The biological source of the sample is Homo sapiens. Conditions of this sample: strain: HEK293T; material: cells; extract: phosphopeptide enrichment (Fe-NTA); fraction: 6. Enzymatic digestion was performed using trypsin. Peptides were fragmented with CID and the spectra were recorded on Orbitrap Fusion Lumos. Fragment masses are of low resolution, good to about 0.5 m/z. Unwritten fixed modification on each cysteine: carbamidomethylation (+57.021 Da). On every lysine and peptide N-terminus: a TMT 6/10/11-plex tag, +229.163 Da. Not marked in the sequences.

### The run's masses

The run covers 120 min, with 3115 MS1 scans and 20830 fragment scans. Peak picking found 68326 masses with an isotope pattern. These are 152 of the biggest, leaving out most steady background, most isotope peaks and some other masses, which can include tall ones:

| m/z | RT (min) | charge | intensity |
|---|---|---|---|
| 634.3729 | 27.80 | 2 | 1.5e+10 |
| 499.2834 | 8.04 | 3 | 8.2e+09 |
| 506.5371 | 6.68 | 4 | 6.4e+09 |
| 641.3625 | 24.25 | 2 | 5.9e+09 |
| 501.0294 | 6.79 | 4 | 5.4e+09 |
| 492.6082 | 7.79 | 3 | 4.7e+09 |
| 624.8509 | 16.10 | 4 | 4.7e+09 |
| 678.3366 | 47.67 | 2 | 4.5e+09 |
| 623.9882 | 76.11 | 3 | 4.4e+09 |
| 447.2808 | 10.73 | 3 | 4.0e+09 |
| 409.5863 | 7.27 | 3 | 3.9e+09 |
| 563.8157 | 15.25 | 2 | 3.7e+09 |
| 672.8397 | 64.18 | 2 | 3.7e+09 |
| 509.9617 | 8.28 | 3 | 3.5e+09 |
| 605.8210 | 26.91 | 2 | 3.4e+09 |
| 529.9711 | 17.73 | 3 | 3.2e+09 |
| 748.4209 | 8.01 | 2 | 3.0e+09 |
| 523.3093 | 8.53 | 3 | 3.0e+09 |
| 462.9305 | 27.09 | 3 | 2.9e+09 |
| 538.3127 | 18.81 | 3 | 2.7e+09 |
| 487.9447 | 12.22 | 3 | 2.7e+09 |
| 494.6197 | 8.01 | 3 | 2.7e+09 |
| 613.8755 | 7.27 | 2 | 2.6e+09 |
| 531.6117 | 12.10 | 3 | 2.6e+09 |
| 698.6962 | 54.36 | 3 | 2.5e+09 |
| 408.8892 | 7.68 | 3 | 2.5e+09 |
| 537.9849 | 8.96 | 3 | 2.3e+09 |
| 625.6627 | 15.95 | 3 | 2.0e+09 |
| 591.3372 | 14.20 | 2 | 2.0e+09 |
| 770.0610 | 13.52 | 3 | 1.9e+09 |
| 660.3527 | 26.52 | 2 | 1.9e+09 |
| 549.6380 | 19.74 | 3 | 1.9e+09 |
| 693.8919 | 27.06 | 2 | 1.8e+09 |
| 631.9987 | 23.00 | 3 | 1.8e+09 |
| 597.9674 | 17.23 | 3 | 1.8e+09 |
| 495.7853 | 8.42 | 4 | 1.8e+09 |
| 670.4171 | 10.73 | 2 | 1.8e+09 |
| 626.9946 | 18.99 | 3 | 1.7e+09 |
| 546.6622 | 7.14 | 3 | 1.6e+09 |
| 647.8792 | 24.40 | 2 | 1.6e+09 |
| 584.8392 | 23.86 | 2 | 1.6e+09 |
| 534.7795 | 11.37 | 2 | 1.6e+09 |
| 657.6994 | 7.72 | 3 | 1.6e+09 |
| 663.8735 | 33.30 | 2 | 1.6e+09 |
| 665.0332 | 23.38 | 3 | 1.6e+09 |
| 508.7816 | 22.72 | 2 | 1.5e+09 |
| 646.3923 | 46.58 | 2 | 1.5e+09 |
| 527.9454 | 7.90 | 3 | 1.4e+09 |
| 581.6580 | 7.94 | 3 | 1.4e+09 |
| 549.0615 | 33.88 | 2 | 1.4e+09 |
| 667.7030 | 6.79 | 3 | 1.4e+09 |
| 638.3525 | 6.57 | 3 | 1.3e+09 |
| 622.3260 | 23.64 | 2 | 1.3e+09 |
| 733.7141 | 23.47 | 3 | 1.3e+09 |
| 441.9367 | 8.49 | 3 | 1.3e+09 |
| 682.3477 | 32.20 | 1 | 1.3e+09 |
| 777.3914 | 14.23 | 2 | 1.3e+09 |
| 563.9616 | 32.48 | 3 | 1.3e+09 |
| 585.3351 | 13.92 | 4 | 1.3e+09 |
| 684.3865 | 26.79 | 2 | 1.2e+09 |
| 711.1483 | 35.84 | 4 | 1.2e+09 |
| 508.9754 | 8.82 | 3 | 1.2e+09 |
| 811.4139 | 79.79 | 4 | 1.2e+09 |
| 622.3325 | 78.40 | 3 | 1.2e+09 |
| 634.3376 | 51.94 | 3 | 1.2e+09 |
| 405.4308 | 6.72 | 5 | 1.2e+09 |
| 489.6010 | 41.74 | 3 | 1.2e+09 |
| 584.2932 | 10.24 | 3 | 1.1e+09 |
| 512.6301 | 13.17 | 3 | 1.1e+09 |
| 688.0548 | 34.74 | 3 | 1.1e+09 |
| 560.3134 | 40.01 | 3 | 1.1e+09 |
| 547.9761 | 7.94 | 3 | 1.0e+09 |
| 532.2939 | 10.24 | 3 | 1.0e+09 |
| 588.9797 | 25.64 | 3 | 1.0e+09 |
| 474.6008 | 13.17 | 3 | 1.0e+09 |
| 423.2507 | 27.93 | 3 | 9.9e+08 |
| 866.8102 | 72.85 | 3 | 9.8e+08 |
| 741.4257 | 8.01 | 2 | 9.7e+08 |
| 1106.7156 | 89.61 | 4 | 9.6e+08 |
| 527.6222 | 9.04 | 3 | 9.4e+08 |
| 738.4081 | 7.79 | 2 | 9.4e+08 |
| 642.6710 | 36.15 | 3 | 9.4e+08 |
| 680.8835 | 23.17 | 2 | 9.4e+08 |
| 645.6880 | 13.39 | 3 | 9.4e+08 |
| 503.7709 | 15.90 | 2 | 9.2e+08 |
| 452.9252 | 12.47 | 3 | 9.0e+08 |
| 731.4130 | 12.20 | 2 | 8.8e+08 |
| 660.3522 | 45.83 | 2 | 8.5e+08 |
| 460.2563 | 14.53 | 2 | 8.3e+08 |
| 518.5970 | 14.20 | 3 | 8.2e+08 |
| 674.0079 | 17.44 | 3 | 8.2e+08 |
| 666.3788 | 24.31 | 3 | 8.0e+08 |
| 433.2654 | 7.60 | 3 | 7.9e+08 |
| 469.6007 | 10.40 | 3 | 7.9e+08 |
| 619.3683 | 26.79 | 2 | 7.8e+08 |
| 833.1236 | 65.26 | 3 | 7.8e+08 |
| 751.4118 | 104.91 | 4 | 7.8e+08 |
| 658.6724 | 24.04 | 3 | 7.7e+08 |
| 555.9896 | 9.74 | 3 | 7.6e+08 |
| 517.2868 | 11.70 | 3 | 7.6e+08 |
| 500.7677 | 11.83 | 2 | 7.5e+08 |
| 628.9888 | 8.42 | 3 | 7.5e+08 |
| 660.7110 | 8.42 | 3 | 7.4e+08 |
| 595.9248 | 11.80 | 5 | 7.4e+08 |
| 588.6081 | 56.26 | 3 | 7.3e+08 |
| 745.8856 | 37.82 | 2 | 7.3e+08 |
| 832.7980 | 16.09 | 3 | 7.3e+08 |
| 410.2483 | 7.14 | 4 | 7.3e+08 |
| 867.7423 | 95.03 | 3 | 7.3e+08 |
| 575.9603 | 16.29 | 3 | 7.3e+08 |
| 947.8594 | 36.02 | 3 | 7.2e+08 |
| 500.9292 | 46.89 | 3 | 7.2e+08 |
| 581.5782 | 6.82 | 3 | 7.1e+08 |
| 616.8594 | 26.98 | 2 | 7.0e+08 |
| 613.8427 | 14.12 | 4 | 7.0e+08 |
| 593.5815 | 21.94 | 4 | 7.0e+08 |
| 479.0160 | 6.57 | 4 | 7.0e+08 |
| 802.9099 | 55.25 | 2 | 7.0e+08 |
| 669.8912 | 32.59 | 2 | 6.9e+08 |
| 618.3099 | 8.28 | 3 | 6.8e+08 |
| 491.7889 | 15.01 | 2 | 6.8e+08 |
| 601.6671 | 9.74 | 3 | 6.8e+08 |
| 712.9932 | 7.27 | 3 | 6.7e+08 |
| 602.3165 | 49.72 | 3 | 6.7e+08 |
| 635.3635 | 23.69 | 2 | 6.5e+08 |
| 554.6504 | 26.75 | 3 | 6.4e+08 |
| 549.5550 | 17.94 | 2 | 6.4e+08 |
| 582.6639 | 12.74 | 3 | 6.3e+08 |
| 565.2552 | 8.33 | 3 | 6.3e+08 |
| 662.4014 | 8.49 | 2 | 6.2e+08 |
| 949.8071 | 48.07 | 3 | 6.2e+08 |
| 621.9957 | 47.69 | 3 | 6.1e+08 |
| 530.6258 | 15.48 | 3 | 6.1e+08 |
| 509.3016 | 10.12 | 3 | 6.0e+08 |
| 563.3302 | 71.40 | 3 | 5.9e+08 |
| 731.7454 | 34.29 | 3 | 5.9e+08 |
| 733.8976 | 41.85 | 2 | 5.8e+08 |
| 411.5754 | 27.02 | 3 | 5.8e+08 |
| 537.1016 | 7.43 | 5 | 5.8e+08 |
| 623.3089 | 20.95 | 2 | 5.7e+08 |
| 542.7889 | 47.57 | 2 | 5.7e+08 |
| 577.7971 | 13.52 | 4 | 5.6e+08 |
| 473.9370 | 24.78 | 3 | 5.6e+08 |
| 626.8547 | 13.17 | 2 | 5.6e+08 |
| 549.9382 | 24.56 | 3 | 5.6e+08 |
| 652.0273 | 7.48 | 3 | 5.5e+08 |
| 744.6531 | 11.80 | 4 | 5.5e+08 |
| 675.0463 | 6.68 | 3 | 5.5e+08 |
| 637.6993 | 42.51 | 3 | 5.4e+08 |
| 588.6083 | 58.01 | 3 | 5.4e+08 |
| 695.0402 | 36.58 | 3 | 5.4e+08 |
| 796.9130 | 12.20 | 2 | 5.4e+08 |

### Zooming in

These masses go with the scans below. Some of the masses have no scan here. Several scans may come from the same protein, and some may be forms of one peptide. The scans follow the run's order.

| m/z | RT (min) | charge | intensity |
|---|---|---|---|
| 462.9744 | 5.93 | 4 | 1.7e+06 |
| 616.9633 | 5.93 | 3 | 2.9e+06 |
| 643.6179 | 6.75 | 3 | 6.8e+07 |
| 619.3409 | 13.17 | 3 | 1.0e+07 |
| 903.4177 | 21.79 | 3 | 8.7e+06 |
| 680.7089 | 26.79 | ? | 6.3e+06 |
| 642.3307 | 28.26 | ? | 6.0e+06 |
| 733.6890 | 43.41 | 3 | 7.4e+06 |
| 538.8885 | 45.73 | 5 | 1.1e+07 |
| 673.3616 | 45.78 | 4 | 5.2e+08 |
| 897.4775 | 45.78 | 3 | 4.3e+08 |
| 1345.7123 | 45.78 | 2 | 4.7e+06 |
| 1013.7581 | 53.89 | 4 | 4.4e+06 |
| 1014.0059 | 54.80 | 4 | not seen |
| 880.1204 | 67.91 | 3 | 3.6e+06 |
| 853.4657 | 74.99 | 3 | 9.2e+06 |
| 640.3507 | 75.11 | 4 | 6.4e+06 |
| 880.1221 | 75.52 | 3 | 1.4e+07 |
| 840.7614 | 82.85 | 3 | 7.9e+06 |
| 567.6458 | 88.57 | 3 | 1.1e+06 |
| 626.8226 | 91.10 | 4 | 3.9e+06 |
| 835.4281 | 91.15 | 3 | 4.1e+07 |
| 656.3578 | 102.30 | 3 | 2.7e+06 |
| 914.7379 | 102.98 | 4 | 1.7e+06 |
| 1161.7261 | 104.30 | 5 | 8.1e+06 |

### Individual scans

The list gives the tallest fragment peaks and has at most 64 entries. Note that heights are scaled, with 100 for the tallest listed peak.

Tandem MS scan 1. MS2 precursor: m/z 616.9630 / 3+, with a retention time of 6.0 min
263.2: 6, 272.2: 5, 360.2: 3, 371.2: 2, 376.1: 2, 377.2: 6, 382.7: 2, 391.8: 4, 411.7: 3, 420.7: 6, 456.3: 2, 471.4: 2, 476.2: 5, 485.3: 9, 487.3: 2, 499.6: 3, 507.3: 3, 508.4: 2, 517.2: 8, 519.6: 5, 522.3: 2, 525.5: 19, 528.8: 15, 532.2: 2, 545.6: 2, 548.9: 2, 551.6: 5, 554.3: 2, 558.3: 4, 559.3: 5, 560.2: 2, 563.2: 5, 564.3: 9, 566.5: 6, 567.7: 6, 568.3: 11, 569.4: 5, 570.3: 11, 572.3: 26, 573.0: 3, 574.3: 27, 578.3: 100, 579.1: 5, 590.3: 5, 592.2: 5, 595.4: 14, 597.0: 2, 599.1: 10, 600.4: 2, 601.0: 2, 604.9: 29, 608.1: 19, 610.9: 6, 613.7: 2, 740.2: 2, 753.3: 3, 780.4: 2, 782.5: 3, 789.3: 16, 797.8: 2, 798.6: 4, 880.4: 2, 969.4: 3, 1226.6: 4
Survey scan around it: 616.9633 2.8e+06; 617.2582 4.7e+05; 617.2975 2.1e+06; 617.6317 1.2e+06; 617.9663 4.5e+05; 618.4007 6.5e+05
What it could be:
- LSGEHSESST[Phospho]PRPR (confidence 0.85)
- LSGEHSESS[Phospho]TPRPR (confidence 0.10)
What each peak is (top candidate): 572.3 -> b9++, 525.5 -> y4, 789.3 -> b12++ or b13-H3PO4++, 528.8 -> b8++, 568.3 -> y10-H3PO4++, 485.3 -> b7++, 377.2 -> b5++, 263.2 -> y4++, 420.7 -> b6++, 272.2 -> y2, 1226.6 -> b10-H3PO4, 391.8 -> y7-H3PO4++, 507.3 -> y4-H2O, 753.3 -> b5, 782.5 -> y7-H3PO4, 969.4 -> b7, 548.9 -> y9++, 880.4 -> y7, 613.7 -> b10-H3PO4++, 487.3 -> b3

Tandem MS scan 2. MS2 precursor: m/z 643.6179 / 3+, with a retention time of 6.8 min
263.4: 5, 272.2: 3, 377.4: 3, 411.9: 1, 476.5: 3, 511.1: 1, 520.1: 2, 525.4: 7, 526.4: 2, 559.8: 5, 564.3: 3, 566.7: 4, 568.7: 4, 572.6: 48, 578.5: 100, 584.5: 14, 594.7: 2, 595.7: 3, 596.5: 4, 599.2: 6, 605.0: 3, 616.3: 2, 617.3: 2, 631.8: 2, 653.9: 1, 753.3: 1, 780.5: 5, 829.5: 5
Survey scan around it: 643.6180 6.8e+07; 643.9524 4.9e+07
What it could be:
- LSGEHS[Phospho]ESST[Phospho]PRPR (confidence 0.45)
- LSGEHSES[Phospho]ST[Phospho]PRPR (confidence 0.15)
- LSGEHS[Phospho]ESS[Phospho]TPRPR (confidence 0.10)
- LSGEHS[Phospho]ES[Phospho]STPRPR (confidence 0.05)
What each peak is (top candidate): 559.8 -> b8-H2O++, 780.5 -> b12-H3PO4++, 263.4 -> y4++, 568.7 -> b8++, 476.5 -> b7-H3PO4++, 272.2 -> y2, 377.4 -> b5++, 616.3 -> b4

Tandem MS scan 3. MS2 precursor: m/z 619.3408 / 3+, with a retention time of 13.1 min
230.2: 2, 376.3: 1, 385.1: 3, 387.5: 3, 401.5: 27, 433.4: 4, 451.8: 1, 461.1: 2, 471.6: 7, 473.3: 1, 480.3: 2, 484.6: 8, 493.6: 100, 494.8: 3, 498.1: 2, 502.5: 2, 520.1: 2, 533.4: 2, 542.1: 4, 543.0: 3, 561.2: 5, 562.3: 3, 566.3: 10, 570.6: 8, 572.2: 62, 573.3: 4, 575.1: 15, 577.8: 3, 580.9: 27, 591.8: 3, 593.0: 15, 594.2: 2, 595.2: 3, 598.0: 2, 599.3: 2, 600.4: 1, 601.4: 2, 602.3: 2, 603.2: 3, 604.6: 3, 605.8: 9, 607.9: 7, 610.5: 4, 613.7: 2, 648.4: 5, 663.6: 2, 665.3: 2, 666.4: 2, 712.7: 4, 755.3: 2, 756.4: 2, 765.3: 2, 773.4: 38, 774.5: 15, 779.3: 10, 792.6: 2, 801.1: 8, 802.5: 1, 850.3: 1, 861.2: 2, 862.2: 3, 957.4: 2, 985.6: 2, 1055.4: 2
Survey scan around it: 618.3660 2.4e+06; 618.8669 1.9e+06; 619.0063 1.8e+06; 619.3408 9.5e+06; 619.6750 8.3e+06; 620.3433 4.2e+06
What it could be:
- NSSSPVSPASVPGQRR selected as M+1 (confidence 0.45)
- TSWIRSSM[Oxidation]AASGK (confidence 0.15)
What each peak is (top candidate): 493.6 -> b8++, 572.2 -> b10++, 401.5 -> b6++, 605.8 -> b4, 484.6 -> y9++ or b8-H2O++, 712.7 -> y6, 577.8 -> y11++

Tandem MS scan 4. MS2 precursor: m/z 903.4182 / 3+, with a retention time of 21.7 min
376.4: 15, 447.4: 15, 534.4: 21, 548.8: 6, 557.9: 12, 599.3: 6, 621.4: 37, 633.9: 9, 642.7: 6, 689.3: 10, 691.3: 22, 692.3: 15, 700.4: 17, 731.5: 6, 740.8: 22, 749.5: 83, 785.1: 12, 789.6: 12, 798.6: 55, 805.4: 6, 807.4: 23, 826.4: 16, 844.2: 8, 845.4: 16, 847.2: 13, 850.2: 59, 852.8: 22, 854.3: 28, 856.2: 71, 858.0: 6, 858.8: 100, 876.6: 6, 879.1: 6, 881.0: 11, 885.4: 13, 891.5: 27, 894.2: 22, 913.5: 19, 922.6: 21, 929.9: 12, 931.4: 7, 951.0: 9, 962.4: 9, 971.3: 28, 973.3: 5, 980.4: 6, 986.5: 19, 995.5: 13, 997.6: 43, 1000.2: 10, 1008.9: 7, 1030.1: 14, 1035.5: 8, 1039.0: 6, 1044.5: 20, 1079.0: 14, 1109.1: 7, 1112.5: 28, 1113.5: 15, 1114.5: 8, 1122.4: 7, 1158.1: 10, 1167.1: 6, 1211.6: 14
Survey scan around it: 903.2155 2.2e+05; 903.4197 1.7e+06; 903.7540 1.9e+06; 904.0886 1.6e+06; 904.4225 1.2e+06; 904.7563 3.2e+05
What it could be:
- TEGTAHSSNT[Phospho]SDVDFTGASSAK (confidence 0.50)
- TEGTAHSS[Phospho]NTSDVDFTGASSAK (confidence 0.20)
- TEGTAHSSNTS[Phospho]DVDFTGASSAK (confidence 0.20)
- TEGTAHS[Phospho]SNTSDVDFTGASSAK (confidence 0.05)
What each peak is (top candidate): 749.5 -> y6 or b12++, 856.2 -> b14++, 850.2 -> y7, 997.6 -> y8, 621.4 -> y4, 1112.5 -> y9, 807.4 -> b14-H3PO4++, 534.4 -> y3, 1044.5 -> b18++, 913.5 -> b7, 700.4 -> b12-H3PO4++, 826.4 -> b6, 447.4 -> y2, 1113.5 -> y9 isotope, 376.4 -> y1, 1211.6 -> y10, 1079.0 -> b19-H2O++, 995.5 -> b18-H3PO4++, 885.4 -> a7, 557.9 -> b9++, 929.9 -> b15++, 881.0 -> b15-H3PO4++, 689.3 -> b5, 1158.1 -> b21-H2O++, 1035.5 -> b18-H2O++, 1008.9 -> b17++, 931.4 -> b16-H3PO4++, 1122.4 -> b20-H2O++, 980.4 -> b16++, 642.7 -> b11-H3PO4++, 599.3 -> b10-H3PO4++, 1167.1 -> b21++, 1039.0 -> b19-H3PO4++

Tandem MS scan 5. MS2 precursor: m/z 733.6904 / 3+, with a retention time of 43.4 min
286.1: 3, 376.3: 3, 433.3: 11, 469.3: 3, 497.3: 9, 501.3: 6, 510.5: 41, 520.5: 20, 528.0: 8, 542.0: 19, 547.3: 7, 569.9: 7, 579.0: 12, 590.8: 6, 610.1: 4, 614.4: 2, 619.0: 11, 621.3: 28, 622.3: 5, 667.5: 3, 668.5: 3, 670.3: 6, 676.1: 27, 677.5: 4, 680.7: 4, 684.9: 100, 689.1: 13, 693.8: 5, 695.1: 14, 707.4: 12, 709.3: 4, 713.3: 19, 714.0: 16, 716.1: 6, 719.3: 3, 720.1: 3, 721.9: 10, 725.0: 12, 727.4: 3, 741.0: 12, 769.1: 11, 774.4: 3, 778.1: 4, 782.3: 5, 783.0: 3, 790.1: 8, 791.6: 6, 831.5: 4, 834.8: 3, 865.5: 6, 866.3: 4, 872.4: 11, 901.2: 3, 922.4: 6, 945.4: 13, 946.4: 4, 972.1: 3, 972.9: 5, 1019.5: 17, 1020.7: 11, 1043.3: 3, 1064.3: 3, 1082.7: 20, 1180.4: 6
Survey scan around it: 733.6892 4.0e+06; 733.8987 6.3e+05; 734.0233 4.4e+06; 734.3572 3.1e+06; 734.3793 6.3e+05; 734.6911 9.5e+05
What it could be:
- TFS[Phospho]EPGDHPGMLTSGK (confidence 0.60)
- T[Phospho]FSEPGDHPGMLTSGK (confidence 0.35)
What each peak is (top candidate): 510.5 -> y8++, 621.3 -> y4, 520.5 -> y3, 713.3 -> y12++, 542.0 -> b8-H3PO4++, 1019.5 -> y8, 945.4 -> b7-H3PO4, 741.0 -> b12-H3PO4++, 579.0 -> y9++, 619.0 -> b10-H3PO4++, 433.3 -> y2, 790.1 -> b12++, 547.3 -> b3-H3PO4, 922.4 -> y7, 791.6 -> b13-H3PO4++, 865.5 -> y6, 1180.4 -> b8, 622.3 -> y4 isotope, 778.1 -> y13++, 946.4 -> b7-H3PO4 isotope, 866.3 -> y6 isotope, 774.4 -> b4, 1043.3 -> b7, 376.3 -> y1, 834.8 -> b14-H3PO4++

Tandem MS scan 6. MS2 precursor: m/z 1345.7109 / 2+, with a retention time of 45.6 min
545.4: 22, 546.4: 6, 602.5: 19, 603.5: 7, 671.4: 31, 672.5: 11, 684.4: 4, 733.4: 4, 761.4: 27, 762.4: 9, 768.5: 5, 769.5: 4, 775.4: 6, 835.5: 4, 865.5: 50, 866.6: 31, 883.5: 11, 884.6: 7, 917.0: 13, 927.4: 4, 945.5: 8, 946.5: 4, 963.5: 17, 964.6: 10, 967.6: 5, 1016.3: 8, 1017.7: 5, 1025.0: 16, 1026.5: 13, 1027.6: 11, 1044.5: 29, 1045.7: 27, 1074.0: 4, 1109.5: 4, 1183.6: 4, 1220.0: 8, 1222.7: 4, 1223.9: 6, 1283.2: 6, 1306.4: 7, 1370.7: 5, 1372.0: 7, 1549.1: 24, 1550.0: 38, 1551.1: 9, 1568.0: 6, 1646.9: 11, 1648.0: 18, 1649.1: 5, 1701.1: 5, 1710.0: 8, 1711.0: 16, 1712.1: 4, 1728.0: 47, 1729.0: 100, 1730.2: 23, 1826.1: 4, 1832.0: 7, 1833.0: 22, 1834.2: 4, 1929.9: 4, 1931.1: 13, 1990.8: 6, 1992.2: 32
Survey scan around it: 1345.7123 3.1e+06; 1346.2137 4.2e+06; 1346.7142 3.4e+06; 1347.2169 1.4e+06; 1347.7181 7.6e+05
What it could be:
- SLDSEPSVPSAAKPPS[Phospho]PEK (confidence 0.99)
What each peak is: 1729.0 -> y12-NH3, 865.5 -> y6-H3PO4, 1728.0 -> b13, 1550.0 -> y10, 866.6 -> y6-H3PO4 isotope, 671.4 -> y4-H3PO4, 1044.5 -> b8, 761.4 -> b5, 1549.1 -> y11-H3PO4, 1833.0 -> y13, 545.4 -> b3, 602.5 -> y3, 1648.0 -> y12-H3PO4, 963.5 -> y6, 1711.0 -> b13-NH3, 1026.5 -> b8-H2O, 917.0 -> y13++, 672.5 -> y4-H3PO4 isotope, 1646.9 -> y11, 964.6 -> y6 isotope, 762.4 -> b5 isotope, 1551.1 -> y10 isotope, 1710.0 -> b13-H2O, 1832.0 -> y14-H3PO4, 603.5 -> y3 isotope, 546.4 -> b3 isotope, 1649.1 -> y12-H3PO4 isotope, 1370.7 -> b12, 768.5 -> y5-H3PO4, 1222.7 -> y7-H3PO4, 733.4 -> a5, 927.4 -> b7-H2O, 1712.1 -> b13-NH3 isotope, 769.5 -> y4, 1834.2 -> y13 isotope

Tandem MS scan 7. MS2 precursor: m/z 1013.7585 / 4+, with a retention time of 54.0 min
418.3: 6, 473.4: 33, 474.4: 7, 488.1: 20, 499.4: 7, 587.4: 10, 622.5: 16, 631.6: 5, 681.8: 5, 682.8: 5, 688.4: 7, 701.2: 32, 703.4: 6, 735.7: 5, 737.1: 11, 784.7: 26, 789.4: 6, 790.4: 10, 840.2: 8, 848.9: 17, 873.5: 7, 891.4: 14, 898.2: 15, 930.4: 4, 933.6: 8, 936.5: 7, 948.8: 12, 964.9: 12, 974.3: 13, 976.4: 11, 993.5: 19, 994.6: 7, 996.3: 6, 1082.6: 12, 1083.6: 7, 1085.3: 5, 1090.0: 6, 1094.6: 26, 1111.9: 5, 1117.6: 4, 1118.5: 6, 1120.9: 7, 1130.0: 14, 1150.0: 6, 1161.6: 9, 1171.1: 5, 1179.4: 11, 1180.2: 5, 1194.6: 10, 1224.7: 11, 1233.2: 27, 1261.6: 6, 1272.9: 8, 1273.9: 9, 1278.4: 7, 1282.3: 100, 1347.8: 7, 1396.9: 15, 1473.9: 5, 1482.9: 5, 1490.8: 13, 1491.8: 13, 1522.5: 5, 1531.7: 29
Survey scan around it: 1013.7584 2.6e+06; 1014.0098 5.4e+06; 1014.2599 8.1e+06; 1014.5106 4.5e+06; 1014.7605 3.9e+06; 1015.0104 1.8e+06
What it could be:
- STPSTSTTPTATQPTSLGQLAVQS[Phospho]PGQSNQTTNPK (confidence 0.85)
What each peak is: 473.4 -> y2, 701.2 -> y11++, 1233.2 -> y21++, 784.7 -> y12++, 848.9 -> y14-H3PO4++ or y13++, 898.2 -> y14++, 1130.0 -> b21++ or y19-H2O++, 891.4 -> b7, 1490.8 -> b13, 1491.8 -> b13 isotope, 1082.6 -> y18++, 1179.4 -> b22++, 587.4 -> y3, 790.4 -> b6, 933.6 -> y15++, 474.4 -> y2 isotope, 688.4 -> y4, 873.5 -> b7-H2O, 1090.0 -> y19-H3PO4++, 1118.5 -> y8, 789.4 -> y5, 418.3 -> b2, 703.4 -> b5, 1261.6 -> b11, 1085.3 -> b20-H2O++

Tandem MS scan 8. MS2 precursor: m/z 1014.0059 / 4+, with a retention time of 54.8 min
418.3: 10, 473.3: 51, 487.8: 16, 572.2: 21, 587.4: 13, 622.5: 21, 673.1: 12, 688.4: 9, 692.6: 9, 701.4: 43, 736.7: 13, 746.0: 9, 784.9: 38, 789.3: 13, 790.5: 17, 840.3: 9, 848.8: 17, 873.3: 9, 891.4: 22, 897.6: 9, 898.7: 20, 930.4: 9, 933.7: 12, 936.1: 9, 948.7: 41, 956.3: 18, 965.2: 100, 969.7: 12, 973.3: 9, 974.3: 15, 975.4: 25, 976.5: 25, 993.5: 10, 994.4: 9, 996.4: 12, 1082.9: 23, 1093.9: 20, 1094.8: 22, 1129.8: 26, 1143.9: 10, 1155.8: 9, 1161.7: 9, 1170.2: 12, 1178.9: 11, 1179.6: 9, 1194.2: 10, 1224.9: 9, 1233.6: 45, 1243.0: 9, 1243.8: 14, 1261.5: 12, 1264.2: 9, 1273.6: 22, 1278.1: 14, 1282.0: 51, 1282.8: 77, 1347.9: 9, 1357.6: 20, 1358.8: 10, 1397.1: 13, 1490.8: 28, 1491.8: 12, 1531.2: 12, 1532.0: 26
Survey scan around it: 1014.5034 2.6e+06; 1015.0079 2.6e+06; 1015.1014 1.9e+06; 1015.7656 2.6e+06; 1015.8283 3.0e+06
What it could be:
- STPSTSTTPTATQPTSLGQLAVQSPGQS[Phospho]N[Deamidated]QTTNPK (confidence 0.45)
- STPSTSTTPTATQPTSLGQLAVQSPGQ[Deamidated]S[Phospho]NQTTNPK (confidence 0.15)
- STPSTSTTPTATQPTSLGQLAVQSPGQS[Phospho]NQ[Deamidated]TTNPK (confidence 0.10)
- STPSTSTTPTATQPTSLGQLAVQS[Phospho]PGQSNQTTNPK selected as M+1 (confidence 0.10)
What each peak is (top candidate): 1282.0 -> y22++, 473.3 -> y2, 1233.6 -> y21++, 784.9 -> y12++, 1490.8 -> b13, 1129.8 -> b21++, 1082.9 -> y18++, 891.4 -> b7, 898.7 -> y14++, 790.5 -> b6, 1397.1 -> y24++, 587.4 -> y3, 789.3 -> y5, 1491.8 -> b13 isotope, 1261.5 -> b11, 1531.2 -> y27++, 1170.2 -> b22-H2O++, 418.3 -> b2, 1179.6 -> b22++, 688.4 -> y4, 936.1 -> b17-H2O++, 1347.9 -> y24-H3PO4++

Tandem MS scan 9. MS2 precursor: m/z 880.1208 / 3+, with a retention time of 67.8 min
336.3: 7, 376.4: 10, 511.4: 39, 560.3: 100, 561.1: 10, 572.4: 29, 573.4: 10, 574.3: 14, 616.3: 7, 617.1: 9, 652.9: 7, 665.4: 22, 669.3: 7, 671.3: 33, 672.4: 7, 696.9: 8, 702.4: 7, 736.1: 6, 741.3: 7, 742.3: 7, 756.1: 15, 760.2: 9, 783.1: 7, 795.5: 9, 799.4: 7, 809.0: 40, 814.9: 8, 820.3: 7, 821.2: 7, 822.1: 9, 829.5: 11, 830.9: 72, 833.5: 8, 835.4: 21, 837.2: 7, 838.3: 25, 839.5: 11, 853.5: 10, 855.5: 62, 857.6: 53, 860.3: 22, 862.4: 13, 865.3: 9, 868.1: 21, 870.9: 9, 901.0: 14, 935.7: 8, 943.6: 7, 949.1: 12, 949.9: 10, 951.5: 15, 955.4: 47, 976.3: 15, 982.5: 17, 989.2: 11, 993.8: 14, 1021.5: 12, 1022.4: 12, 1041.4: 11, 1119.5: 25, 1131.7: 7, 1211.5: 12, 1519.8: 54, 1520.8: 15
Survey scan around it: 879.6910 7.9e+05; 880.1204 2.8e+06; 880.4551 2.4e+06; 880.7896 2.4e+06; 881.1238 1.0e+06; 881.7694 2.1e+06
What it could be:
- TAPVASTPSST[Phospho]PIPALS[Phospho]PPTK (confidence 0.70)
- TAPVASTPSS[Phospho]TPIPALS[Phospho]PPTK (confidence 0.20)
- TAPVASTPS[Phospho]STPIPALS[Phospho]PPTK (confidence 0.05)
What each peak is (top candidate): 560.3 -> y8++, 1519.8 -> b13, 857.6 -> b7, 809.0 -> b14++, 511.4 -> y8-H3PO4++, 671.3 -> y4, 1119.5 -> y8, 838.3 -> y5, 665.4 -> y10++, 835.4 -> b15-H2O++, 951.5 -> y6, 756.1 -> y11++, 1520.8 -> b13 isotope, 574.3 -> y3, 901.0 -> b16++, 1211.5 -> b11-H3PO4, 829.5 -> a7, 1041.4 -> b9, 839.5 -> b7-H2O, 853.5 -> y6-H3PO4, 376.4 -> y1, 760.2 -> b13++ or b14-H3PO4++, 617.1 -> y9++, 795.5 -> b15-H3PO4++, 935.7 -> b17-H3PO4++, 799.4 -> y12++, 821.2 -> y5-NH3, 669.3 -> b5, 616.3 -> y10-H3PO4++, 820.3 -> y5-H2O, 336.3 -> y4++, 672.4 -> y4 isotope

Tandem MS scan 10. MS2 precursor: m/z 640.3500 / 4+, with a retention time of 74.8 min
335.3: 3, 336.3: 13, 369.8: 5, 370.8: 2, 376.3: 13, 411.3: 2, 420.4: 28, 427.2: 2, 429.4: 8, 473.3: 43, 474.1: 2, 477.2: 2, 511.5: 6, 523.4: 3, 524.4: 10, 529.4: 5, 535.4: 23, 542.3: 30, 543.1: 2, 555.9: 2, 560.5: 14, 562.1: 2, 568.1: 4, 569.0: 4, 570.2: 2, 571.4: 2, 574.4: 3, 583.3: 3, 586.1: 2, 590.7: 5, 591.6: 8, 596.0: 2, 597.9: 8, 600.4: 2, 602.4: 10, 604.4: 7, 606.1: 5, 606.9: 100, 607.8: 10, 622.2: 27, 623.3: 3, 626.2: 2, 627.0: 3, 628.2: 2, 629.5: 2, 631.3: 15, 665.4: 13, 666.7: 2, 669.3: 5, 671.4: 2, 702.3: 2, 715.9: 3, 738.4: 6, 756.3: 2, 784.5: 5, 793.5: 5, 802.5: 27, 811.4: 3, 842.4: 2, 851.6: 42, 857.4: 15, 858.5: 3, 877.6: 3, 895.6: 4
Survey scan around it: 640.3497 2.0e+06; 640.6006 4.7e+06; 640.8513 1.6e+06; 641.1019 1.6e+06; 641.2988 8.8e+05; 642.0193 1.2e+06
What it could be:
- TAPVASTPSSTPIPALS[Phospho]PPTK (confidence 0.98)
What each peak is: 851.6 -> y14++, 802.5 -> y14-H3PO4++, 857.4 -> b7, 560.5 -> y8++, 665.4 -> y10++, 336.3 -> y4++, 376.3 -> y1, 429.4 -> b7++, 738.4 -> b6-H2O, 669.3 -> b5, 895.6 -> b17-H3PO4++, 574.4 -> y3, 715.9 -> y11++, 858.5 -> b7 isotope, 477.2 -> y2, 671.4 -> y4

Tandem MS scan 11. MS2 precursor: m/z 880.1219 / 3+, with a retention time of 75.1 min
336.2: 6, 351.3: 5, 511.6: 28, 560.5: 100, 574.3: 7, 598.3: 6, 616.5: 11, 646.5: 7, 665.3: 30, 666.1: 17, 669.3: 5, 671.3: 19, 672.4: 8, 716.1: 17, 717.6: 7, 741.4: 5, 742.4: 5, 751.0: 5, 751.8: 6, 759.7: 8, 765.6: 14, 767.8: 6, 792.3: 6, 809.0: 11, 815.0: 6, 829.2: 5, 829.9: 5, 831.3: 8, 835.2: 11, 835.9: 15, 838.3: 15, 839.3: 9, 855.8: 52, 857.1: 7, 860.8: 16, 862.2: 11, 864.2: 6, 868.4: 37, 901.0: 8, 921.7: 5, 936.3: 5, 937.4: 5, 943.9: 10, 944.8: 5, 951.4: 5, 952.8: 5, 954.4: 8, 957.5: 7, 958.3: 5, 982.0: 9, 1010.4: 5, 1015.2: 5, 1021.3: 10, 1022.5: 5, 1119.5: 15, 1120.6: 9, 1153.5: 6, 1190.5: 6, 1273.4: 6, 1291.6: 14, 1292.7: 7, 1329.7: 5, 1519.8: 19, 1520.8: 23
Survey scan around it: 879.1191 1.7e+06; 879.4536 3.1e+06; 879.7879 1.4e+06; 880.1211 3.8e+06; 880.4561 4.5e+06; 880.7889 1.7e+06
What it could be:
- TAPVAST[Phospho]PSSTPIPALS[Phospho]PPTK (confidence 0.40)
- TAPVAS[Phospho]TPSSTPIPALS[Phospho]PPTK (confidence 0.30)
- TAPVASTPS[Phospho]STPIPALS[Phospho]PPTK (confidence 0.15)
- TAPVASTPSS[Phospho]TPIPALS[Phospho]PPTK (confidence 0.05)
What each peak is (top candidate): 560.5 -> y8++, 665.3 -> y10++, 511.6 -> y7++ or y8-H3PO4++, 1520.8 -> b13 isotope, 671.3 -> y4, 1519.8 -> b13, 716.1 -> y11++, 1119.5 -> y8, 838.3 -> y5, 1291.6 -> b11-H2O, 809.0 -> b14++, 616.5 -> y10-H3PO4++, 1120.6 -> y8 isotope, 672.4 -> y4 isotope, 901.0 -> b16++, 574.3 -> y3, 1292.7 -> b11-H2O isotope, 336.2 -> y4++, 598.3 -> b4, 1190.5 -> b10-H2O, 951.4 -> y6, 669.3 -> b5, 1329.7 -> y10

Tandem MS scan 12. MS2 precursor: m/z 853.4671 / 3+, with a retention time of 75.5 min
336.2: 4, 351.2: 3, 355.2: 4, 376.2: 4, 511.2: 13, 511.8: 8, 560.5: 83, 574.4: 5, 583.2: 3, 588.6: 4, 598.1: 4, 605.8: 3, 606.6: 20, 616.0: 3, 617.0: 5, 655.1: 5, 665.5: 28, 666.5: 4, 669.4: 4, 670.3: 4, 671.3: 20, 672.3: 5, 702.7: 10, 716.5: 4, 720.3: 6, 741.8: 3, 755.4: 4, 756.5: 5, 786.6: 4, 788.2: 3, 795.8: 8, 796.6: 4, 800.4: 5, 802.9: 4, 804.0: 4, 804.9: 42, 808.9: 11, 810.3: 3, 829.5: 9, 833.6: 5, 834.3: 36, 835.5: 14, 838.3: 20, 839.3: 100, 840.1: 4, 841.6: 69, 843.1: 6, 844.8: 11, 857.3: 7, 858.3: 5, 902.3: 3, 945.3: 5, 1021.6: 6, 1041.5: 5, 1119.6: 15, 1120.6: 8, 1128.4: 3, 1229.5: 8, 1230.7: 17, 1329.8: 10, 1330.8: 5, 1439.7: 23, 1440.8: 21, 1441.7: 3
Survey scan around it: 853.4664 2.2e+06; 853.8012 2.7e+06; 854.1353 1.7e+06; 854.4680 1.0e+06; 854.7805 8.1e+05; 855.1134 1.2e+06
Same neutral mass as scan 10, in a different charge state. Recurring here: scan 10's b5, b7, y1, y3, y4, y4++, y8++ and y10++.
What it could be:
- TAPVASTPSSTPIPALS[Phospho]PPTK (confidence 0.99)
What each peak is: 839.3 -> b7-H2O, 560.5 -> y8++, 804.9 -> b15++, 665.5 -> y10++, 1439.7 -> b13, 1440.8 -> b13 isotope, 671.3 -> y4, 838.3 -> y5, 1119.6 -> y8, 511.2 -> y8-H3PO4++, 1329.8 -> y10, 829.5 -> a7, 1229.5 -> b11, 1120.6 -> y8 isotope, 857.3 -> b7, 720.3 -> b13++, 1330.8 -> y10 isotope, 672.3 -> y4 isotope, 574.4 -> y3, 858.3 -> b7 isotope, 756.5 -> b6, 669.4 -> b5, 840.1 -> b7-H2O isotope, 376.2 -> y1, 336.2 -> y4++, 1128.4 -> b10

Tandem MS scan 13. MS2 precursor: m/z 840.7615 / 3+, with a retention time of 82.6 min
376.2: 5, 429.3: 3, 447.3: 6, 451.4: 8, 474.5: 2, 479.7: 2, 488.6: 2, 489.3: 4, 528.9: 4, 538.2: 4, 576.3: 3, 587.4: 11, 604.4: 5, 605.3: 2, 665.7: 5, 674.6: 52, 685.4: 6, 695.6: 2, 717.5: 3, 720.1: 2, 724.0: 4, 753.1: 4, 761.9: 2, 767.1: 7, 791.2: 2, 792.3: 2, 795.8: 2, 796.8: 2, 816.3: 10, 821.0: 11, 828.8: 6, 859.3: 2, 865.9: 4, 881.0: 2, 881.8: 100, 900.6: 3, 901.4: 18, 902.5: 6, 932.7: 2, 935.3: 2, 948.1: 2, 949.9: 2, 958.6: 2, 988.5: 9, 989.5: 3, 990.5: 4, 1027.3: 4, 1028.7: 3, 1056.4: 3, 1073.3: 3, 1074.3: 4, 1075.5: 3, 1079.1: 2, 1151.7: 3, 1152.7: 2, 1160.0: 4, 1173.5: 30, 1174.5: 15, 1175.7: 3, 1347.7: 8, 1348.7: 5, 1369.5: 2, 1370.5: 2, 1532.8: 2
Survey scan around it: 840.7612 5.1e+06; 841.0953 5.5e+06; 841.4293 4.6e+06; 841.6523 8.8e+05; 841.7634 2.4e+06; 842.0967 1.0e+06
What it could be:
- SLS[Phospho]M[Oxidation]DSQVPVYSPSIDLK (confidence 0.65)
- S[Phospho]LSM[Oxidation]DSQVPVYSPSIDLK (confidence 0.20)
- SLSM[Oxidation]DS[Phospho]QVPVYSPSIDLK (confidence 0.15)
What each peak is (top candidate): 674.6 -> y10++, 1173.5 -> b8, 901.4 -> y6, 1174.5 -> b8 isotope, 988.5 -> y7, 451.4 -> y6++, 1347.7 -> y10, 685.4 -> b10++, 604.4 -> y3, 376.2 -> y1, 1348.7 -> y10 isotope, 1074.3 -> b7, 489.3 -> y2, 724.0 -> y11++, 1151.7 -> y8, 989.5 -> y7 isotope, 576.3 -> y8++, 1056.4 -> b7-H2O, 717.5 -> y4, 1369.5 -> b10, 949.9 -> b15-H2O++, 1370.5 -> b10 isotope, 859.3 -> b5, 605.3 -> y3 isotope, 1152.7 -> y8 isotope

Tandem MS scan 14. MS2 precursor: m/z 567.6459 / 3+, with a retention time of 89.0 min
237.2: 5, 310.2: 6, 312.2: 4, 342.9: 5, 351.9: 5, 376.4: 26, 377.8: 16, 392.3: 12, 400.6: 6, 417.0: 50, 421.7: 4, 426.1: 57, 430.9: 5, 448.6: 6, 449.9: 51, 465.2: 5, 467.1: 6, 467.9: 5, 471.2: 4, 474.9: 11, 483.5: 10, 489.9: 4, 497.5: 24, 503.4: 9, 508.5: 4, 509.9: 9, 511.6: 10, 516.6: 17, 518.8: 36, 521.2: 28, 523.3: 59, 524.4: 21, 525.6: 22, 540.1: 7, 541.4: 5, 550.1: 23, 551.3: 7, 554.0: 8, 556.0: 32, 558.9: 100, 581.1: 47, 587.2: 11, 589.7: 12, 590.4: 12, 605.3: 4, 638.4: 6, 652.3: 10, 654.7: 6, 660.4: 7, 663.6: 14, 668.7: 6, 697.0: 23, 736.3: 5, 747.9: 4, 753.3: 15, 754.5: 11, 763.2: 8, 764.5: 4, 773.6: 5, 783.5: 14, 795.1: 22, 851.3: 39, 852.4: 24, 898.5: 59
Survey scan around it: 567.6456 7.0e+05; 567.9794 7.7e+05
What it could be:
- VLT[Phospho]IDPTEFK (confidence 0.99)
What each peak is: 523.3 -> y2, 426.1 -> y5++ or b5++, 851.3 -> b5, 376.4 -> y1, 852.4 -> b5 isotope, 525.6 -> b7++, 524.4 -> y2 isotope, 753.3 -> y4, 663.6 -> b9++, 589.7 -> b8++, 483.5 -> y6++, 652.3 -> y3, 638.4 -> b4-H3PO4, 605.3 -> b3-H2O

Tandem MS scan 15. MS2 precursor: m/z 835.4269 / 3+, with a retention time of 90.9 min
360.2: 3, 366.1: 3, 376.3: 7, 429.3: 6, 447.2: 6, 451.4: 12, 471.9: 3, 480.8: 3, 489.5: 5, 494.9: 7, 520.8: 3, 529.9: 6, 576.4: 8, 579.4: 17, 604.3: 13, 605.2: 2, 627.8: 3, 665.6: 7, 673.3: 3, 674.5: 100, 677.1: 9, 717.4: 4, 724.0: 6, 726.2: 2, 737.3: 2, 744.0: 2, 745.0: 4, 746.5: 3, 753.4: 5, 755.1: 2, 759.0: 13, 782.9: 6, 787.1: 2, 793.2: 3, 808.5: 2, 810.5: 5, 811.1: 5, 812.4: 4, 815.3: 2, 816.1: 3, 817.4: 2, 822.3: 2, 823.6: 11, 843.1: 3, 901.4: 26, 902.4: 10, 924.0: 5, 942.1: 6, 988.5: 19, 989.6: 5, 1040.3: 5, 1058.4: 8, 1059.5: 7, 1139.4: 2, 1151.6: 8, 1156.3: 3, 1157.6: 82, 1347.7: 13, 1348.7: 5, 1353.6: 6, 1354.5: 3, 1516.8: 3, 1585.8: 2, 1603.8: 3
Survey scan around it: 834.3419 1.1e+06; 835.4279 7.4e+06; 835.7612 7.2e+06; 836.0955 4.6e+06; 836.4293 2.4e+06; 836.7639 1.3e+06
What it could be:
- SLS[Phospho]MDSQVPVYSPSIDLK (confidence 0.60)
- S[Phospho]LSMDSQVPVYSPSIDLK (confidence 0.20)
- SLSMDS[Phospho]QVPVYSPSIDLK (confidence 0.15)
What each peak is (top candidate): 674.5 -> y10++, 1157.6 -> b8, 901.4 -> y6, 988.5 -> y7, 1347.7 -> y10, 604.3 -> y3, 759.0 -> b11++, 451.4 -> y6++, 902.4 -> y6 isotope, 677.1 -> b10++, 1058.4 -> b7, 576.4 -> y8++, 1151.6 -> y8, 494.9 -> y7++, 376.3 -> y1, 1353.6 -> b10, 724.0 -> y11++, 1348.7 -> y10 isotope, 989.6 -> y7 isotope, 1040.3 -> b7-H2O, 753.4 -> b12-H3PO4++, 717.4 -> y4, 627.8 -> b9++, 1516.8 -> b11, 1603.8 -> b12, 1354.5 -> b10 isotope, 1139.4 -> b8-H2O, 605.2 -> y3 isotope, 815.3 -> a5

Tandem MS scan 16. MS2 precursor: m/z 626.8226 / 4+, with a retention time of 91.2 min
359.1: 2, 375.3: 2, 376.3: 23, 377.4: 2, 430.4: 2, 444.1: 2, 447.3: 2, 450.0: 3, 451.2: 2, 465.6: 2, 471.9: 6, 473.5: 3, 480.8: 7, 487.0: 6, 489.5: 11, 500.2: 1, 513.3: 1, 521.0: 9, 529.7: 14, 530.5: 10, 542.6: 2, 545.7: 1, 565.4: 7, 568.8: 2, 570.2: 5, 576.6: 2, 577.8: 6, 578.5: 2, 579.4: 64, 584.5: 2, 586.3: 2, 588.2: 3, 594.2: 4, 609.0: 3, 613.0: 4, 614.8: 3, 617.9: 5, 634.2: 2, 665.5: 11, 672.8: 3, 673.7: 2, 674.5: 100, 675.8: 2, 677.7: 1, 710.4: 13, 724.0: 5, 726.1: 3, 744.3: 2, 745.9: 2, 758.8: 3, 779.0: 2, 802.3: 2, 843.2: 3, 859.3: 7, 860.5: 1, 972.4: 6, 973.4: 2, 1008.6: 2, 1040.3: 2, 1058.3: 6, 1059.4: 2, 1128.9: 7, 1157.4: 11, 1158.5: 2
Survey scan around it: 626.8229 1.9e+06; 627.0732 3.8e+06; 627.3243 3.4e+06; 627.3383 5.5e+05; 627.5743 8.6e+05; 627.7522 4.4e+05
What it could be:
- SLS[Phospho]MDSQVPVYSPSIDLK (confidence 0.75)
- SLSMDS[Phospho]QVPVYSPSIDLK (confidence 0.15)
- S[Phospho]LSMDSQVPVYSPSIDLK (confidence 0.05)
What each peak is (top candidate): 674.5 -> y10++, 376.3 -> y1, 529.7 -> b7++, 710.4 -> b4-H2O or b11-H3PO4++, 489.5 -> y2, 665.5 -> y10-H2O++, 1157.4 -> b8, 1058.3 -> b7, 724.0 -> y11++, 843.2 -> b5, 758.8 -> b11++, 377.4 -> y1 isotope, 1008.6 -> b16++, 1158.5 -> b8 isotope, 1059.4 -> b7 isotope

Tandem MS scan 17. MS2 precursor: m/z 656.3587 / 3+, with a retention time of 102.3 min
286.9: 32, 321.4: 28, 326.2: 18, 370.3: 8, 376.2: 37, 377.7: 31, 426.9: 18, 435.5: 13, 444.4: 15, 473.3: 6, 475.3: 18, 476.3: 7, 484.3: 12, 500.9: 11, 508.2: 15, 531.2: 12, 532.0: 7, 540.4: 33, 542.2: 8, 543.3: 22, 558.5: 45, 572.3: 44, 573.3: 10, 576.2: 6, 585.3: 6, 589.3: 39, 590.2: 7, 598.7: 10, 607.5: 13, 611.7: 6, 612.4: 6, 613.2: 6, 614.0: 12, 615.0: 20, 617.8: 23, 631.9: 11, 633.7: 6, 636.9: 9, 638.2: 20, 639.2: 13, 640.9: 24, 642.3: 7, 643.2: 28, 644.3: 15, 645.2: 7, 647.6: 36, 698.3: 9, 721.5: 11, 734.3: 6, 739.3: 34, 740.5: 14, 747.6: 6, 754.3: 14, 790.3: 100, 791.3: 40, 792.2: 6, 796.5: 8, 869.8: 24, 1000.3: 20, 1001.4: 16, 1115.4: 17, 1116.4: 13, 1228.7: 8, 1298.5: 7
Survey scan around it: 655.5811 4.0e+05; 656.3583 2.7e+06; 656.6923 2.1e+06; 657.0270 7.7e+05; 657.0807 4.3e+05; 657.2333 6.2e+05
What it could be:
- LANDFPLDLS[Phospho]PVK (confidence 0.99)
What each peak is: 790.3 -> b5, 558.5 -> b8++, 572.3 -> y3, 791.3 -> b5 isotope, 589.3 -> y8++, 376.2 -> y1, 739.3 -> y4, 540.4 -> y8-H3PO4++ or y7++, 286.9 -> y3++, 377.7 -> y5-H3PO4++, 643.2 -> b4, 615.0 -> b9++, 1000.3 -> b7, 475.3 -> y2 or y6-H2O++, 426.9 -> y5++, 1115.4 -> b8, 1001.4 -> b7 isotope, 644.3 -> b4 isotope, 444.4 -> b6++, 754.3 -> y5-H3PO4, 1116.4 -> b8 isotope, 484.3 -> y6++, 500.9 -> b7++, 573.3 -> y3 isotope, 698.3 -> b10++ or b11-H3PO4++, 1228.7 -> b9, 796.5 -> b12++, 370.3 -> y4++

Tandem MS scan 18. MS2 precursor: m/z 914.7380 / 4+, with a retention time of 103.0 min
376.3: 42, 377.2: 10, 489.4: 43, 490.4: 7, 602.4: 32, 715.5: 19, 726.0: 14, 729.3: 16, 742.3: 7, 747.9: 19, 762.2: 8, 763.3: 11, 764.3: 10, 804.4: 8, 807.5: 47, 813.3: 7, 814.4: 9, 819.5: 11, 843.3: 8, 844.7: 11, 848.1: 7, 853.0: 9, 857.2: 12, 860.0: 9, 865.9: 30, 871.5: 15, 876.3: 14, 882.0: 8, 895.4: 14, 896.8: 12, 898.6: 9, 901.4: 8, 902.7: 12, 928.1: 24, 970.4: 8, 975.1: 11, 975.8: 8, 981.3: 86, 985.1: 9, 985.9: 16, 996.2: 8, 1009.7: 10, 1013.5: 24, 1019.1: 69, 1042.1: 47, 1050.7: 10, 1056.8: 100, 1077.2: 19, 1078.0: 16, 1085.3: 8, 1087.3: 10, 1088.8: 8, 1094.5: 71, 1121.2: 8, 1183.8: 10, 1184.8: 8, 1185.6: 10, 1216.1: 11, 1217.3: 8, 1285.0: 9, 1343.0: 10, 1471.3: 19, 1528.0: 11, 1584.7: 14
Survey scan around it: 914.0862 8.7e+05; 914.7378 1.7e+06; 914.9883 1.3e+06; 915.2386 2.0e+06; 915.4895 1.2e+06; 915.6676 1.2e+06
What it could be:
- LQEQHLSS[Phospho]PQGVQLDIASQSLDQEILLK (confidence 0.80)
- LQEQHLS[Phospho]SPQGVQLDIASQSLDQEILLK (confidence 0.20)
What each peak is (top candidate): 807.5 -> b12++, 1042.1 -> b16++, 489.4 -> y2, 376.3 -> y1, 602.4 -> y3, 928.1 -> b14++, 715.5 -> y4, 1471.3 -> b24++, 985.9 -> b15++, 729.3 -> b10++, 871.5 -> b13++, 1528.0 -> b25++, 844.7 -> y5, 1343.0 -> b22++, 1185.6 -> b19++, 377.2 -> y1 isotope, 1285.0 -> b21++, 1121.2 -> b18++, 901.4 -> y14++, 490.4 -> y2 isotope

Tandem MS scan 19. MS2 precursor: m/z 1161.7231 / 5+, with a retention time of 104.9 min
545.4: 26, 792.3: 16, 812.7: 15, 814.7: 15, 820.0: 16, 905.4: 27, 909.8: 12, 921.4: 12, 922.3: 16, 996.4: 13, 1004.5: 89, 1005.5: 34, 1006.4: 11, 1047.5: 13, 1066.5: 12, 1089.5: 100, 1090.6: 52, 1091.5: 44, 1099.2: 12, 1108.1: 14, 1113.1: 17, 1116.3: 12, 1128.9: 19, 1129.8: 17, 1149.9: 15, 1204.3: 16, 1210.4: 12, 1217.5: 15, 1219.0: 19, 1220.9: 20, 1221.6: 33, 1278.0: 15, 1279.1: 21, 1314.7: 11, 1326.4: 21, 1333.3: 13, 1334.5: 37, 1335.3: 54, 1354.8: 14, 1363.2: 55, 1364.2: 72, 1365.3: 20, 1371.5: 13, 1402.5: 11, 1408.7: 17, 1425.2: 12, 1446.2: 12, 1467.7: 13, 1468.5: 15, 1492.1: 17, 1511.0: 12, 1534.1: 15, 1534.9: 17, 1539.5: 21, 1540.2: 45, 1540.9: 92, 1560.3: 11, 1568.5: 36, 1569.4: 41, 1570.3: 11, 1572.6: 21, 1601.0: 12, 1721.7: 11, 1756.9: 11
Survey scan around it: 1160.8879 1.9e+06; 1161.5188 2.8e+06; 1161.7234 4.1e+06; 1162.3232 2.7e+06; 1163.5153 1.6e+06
What it could be: no peptide assigned

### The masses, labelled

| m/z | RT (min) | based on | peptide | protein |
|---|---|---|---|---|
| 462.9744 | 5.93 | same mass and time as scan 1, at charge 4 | LSGEHSESST[Phospho]PRPR (site uncertain) | POGZ |
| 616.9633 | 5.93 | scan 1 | LSGEHSESST[Phospho]PRPR (site uncertain) | POGZ |
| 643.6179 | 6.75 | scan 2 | LSGEHS[Phospho]ESST[Phospho]PRPR (only a guess) | POGZ, if the peptide is right |
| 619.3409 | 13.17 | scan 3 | NSSSPVSPASVPGQRR selected as M+1 (only a guess) | IRF2BPL, if the peptide is right |
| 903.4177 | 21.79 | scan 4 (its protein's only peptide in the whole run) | TEGTAHSSNT[Phospho]SDVDFTGASSAK (site uncertain) | MTF2 (rests on one peptide) |
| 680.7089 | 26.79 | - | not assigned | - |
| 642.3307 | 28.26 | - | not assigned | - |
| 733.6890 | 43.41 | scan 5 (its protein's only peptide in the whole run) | TFS[Phospho]EPGDHPGMLTSGK (site uncertain) | UCK1 (rests on one peptide) |
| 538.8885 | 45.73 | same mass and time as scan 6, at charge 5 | SLDSEPSVPSAAKPPS[Phospho]PEK | POGZ |
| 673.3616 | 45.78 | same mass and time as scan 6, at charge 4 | SLDSEPSVPSAAKPPS[Phospho]PEK | POGZ |
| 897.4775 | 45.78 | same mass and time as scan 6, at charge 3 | SLDSEPSVPSAAKPPS[Phospho]PEK | POGZ |
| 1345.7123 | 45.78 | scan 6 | SLDSEPSVPSAAKPPS[Phospho]PEK | POGZ |
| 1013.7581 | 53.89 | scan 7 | STPSTSTTPTATQPTSLGQLAVQS[Phospho]PGQSNQTTNPK | POGZ |
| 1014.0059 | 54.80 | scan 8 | STPSTSTTPTATQPTSLGQLAVQSPGQS[Phospho]N[Deamidated]QTTNPK (only a guess) | POGZ, if the peptide is right |
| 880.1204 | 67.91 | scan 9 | TAPVASTPSST[Phospho]PIPALS[Phospho]PPTK (site uncertain) | POGZ |
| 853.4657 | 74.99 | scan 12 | TAPVASTPSSTPIPALS[Phospho]PPTK | POGZ |
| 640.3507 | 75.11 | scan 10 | TAPVASTPSSTPIPALS[Phospho]PPTK | POGZ |
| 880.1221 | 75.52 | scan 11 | TAPVAST[Phospho]PSSTPIPALS[Phospho]PPTK (site uncertain) | POGZ |
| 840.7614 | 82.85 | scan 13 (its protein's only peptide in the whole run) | SLS[Phospho]M[Oxidation]DSQVPVYSPSIDLK (site uncertain) | ZBTB21 (rests on one peptide) |
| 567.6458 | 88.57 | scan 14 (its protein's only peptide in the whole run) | VLT[Phospho]IDPTEFK | COPA (rests on one peptide) |
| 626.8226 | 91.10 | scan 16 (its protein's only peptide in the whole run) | SLS[Phospho]MDSQVPVYSPSIDLK (site uncertain) | ZBTB21 (rests on one peptide) |
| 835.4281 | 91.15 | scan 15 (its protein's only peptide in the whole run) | SLS[Phospho]MDSQVPVYSPSIDLK (site uncertain) | ZBTB21 (rests on one peptide) |
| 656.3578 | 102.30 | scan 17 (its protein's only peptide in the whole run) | LANDFPLDLS[Phospho]PVK | ZNF462 (rests on one peptide) |
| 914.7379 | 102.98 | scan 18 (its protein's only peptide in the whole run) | LQEQHLSS[Phospho]PQGVQLDIASQSLDQEILLK (site uncertain) | BCL2L13 (rests on one peptide) |
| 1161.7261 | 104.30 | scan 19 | not assigned | - |

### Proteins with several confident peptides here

- Scans 1, 6, 7, 9, 10, 11 and 12: 4 peptides of Pogo transposable element with ZNF domain (POGZ, Q7Z3K3). These scans cover residues 251-285, 410-449 and 1359-1372 of its 1410 residues. Scans 2 and 8 may belong here too.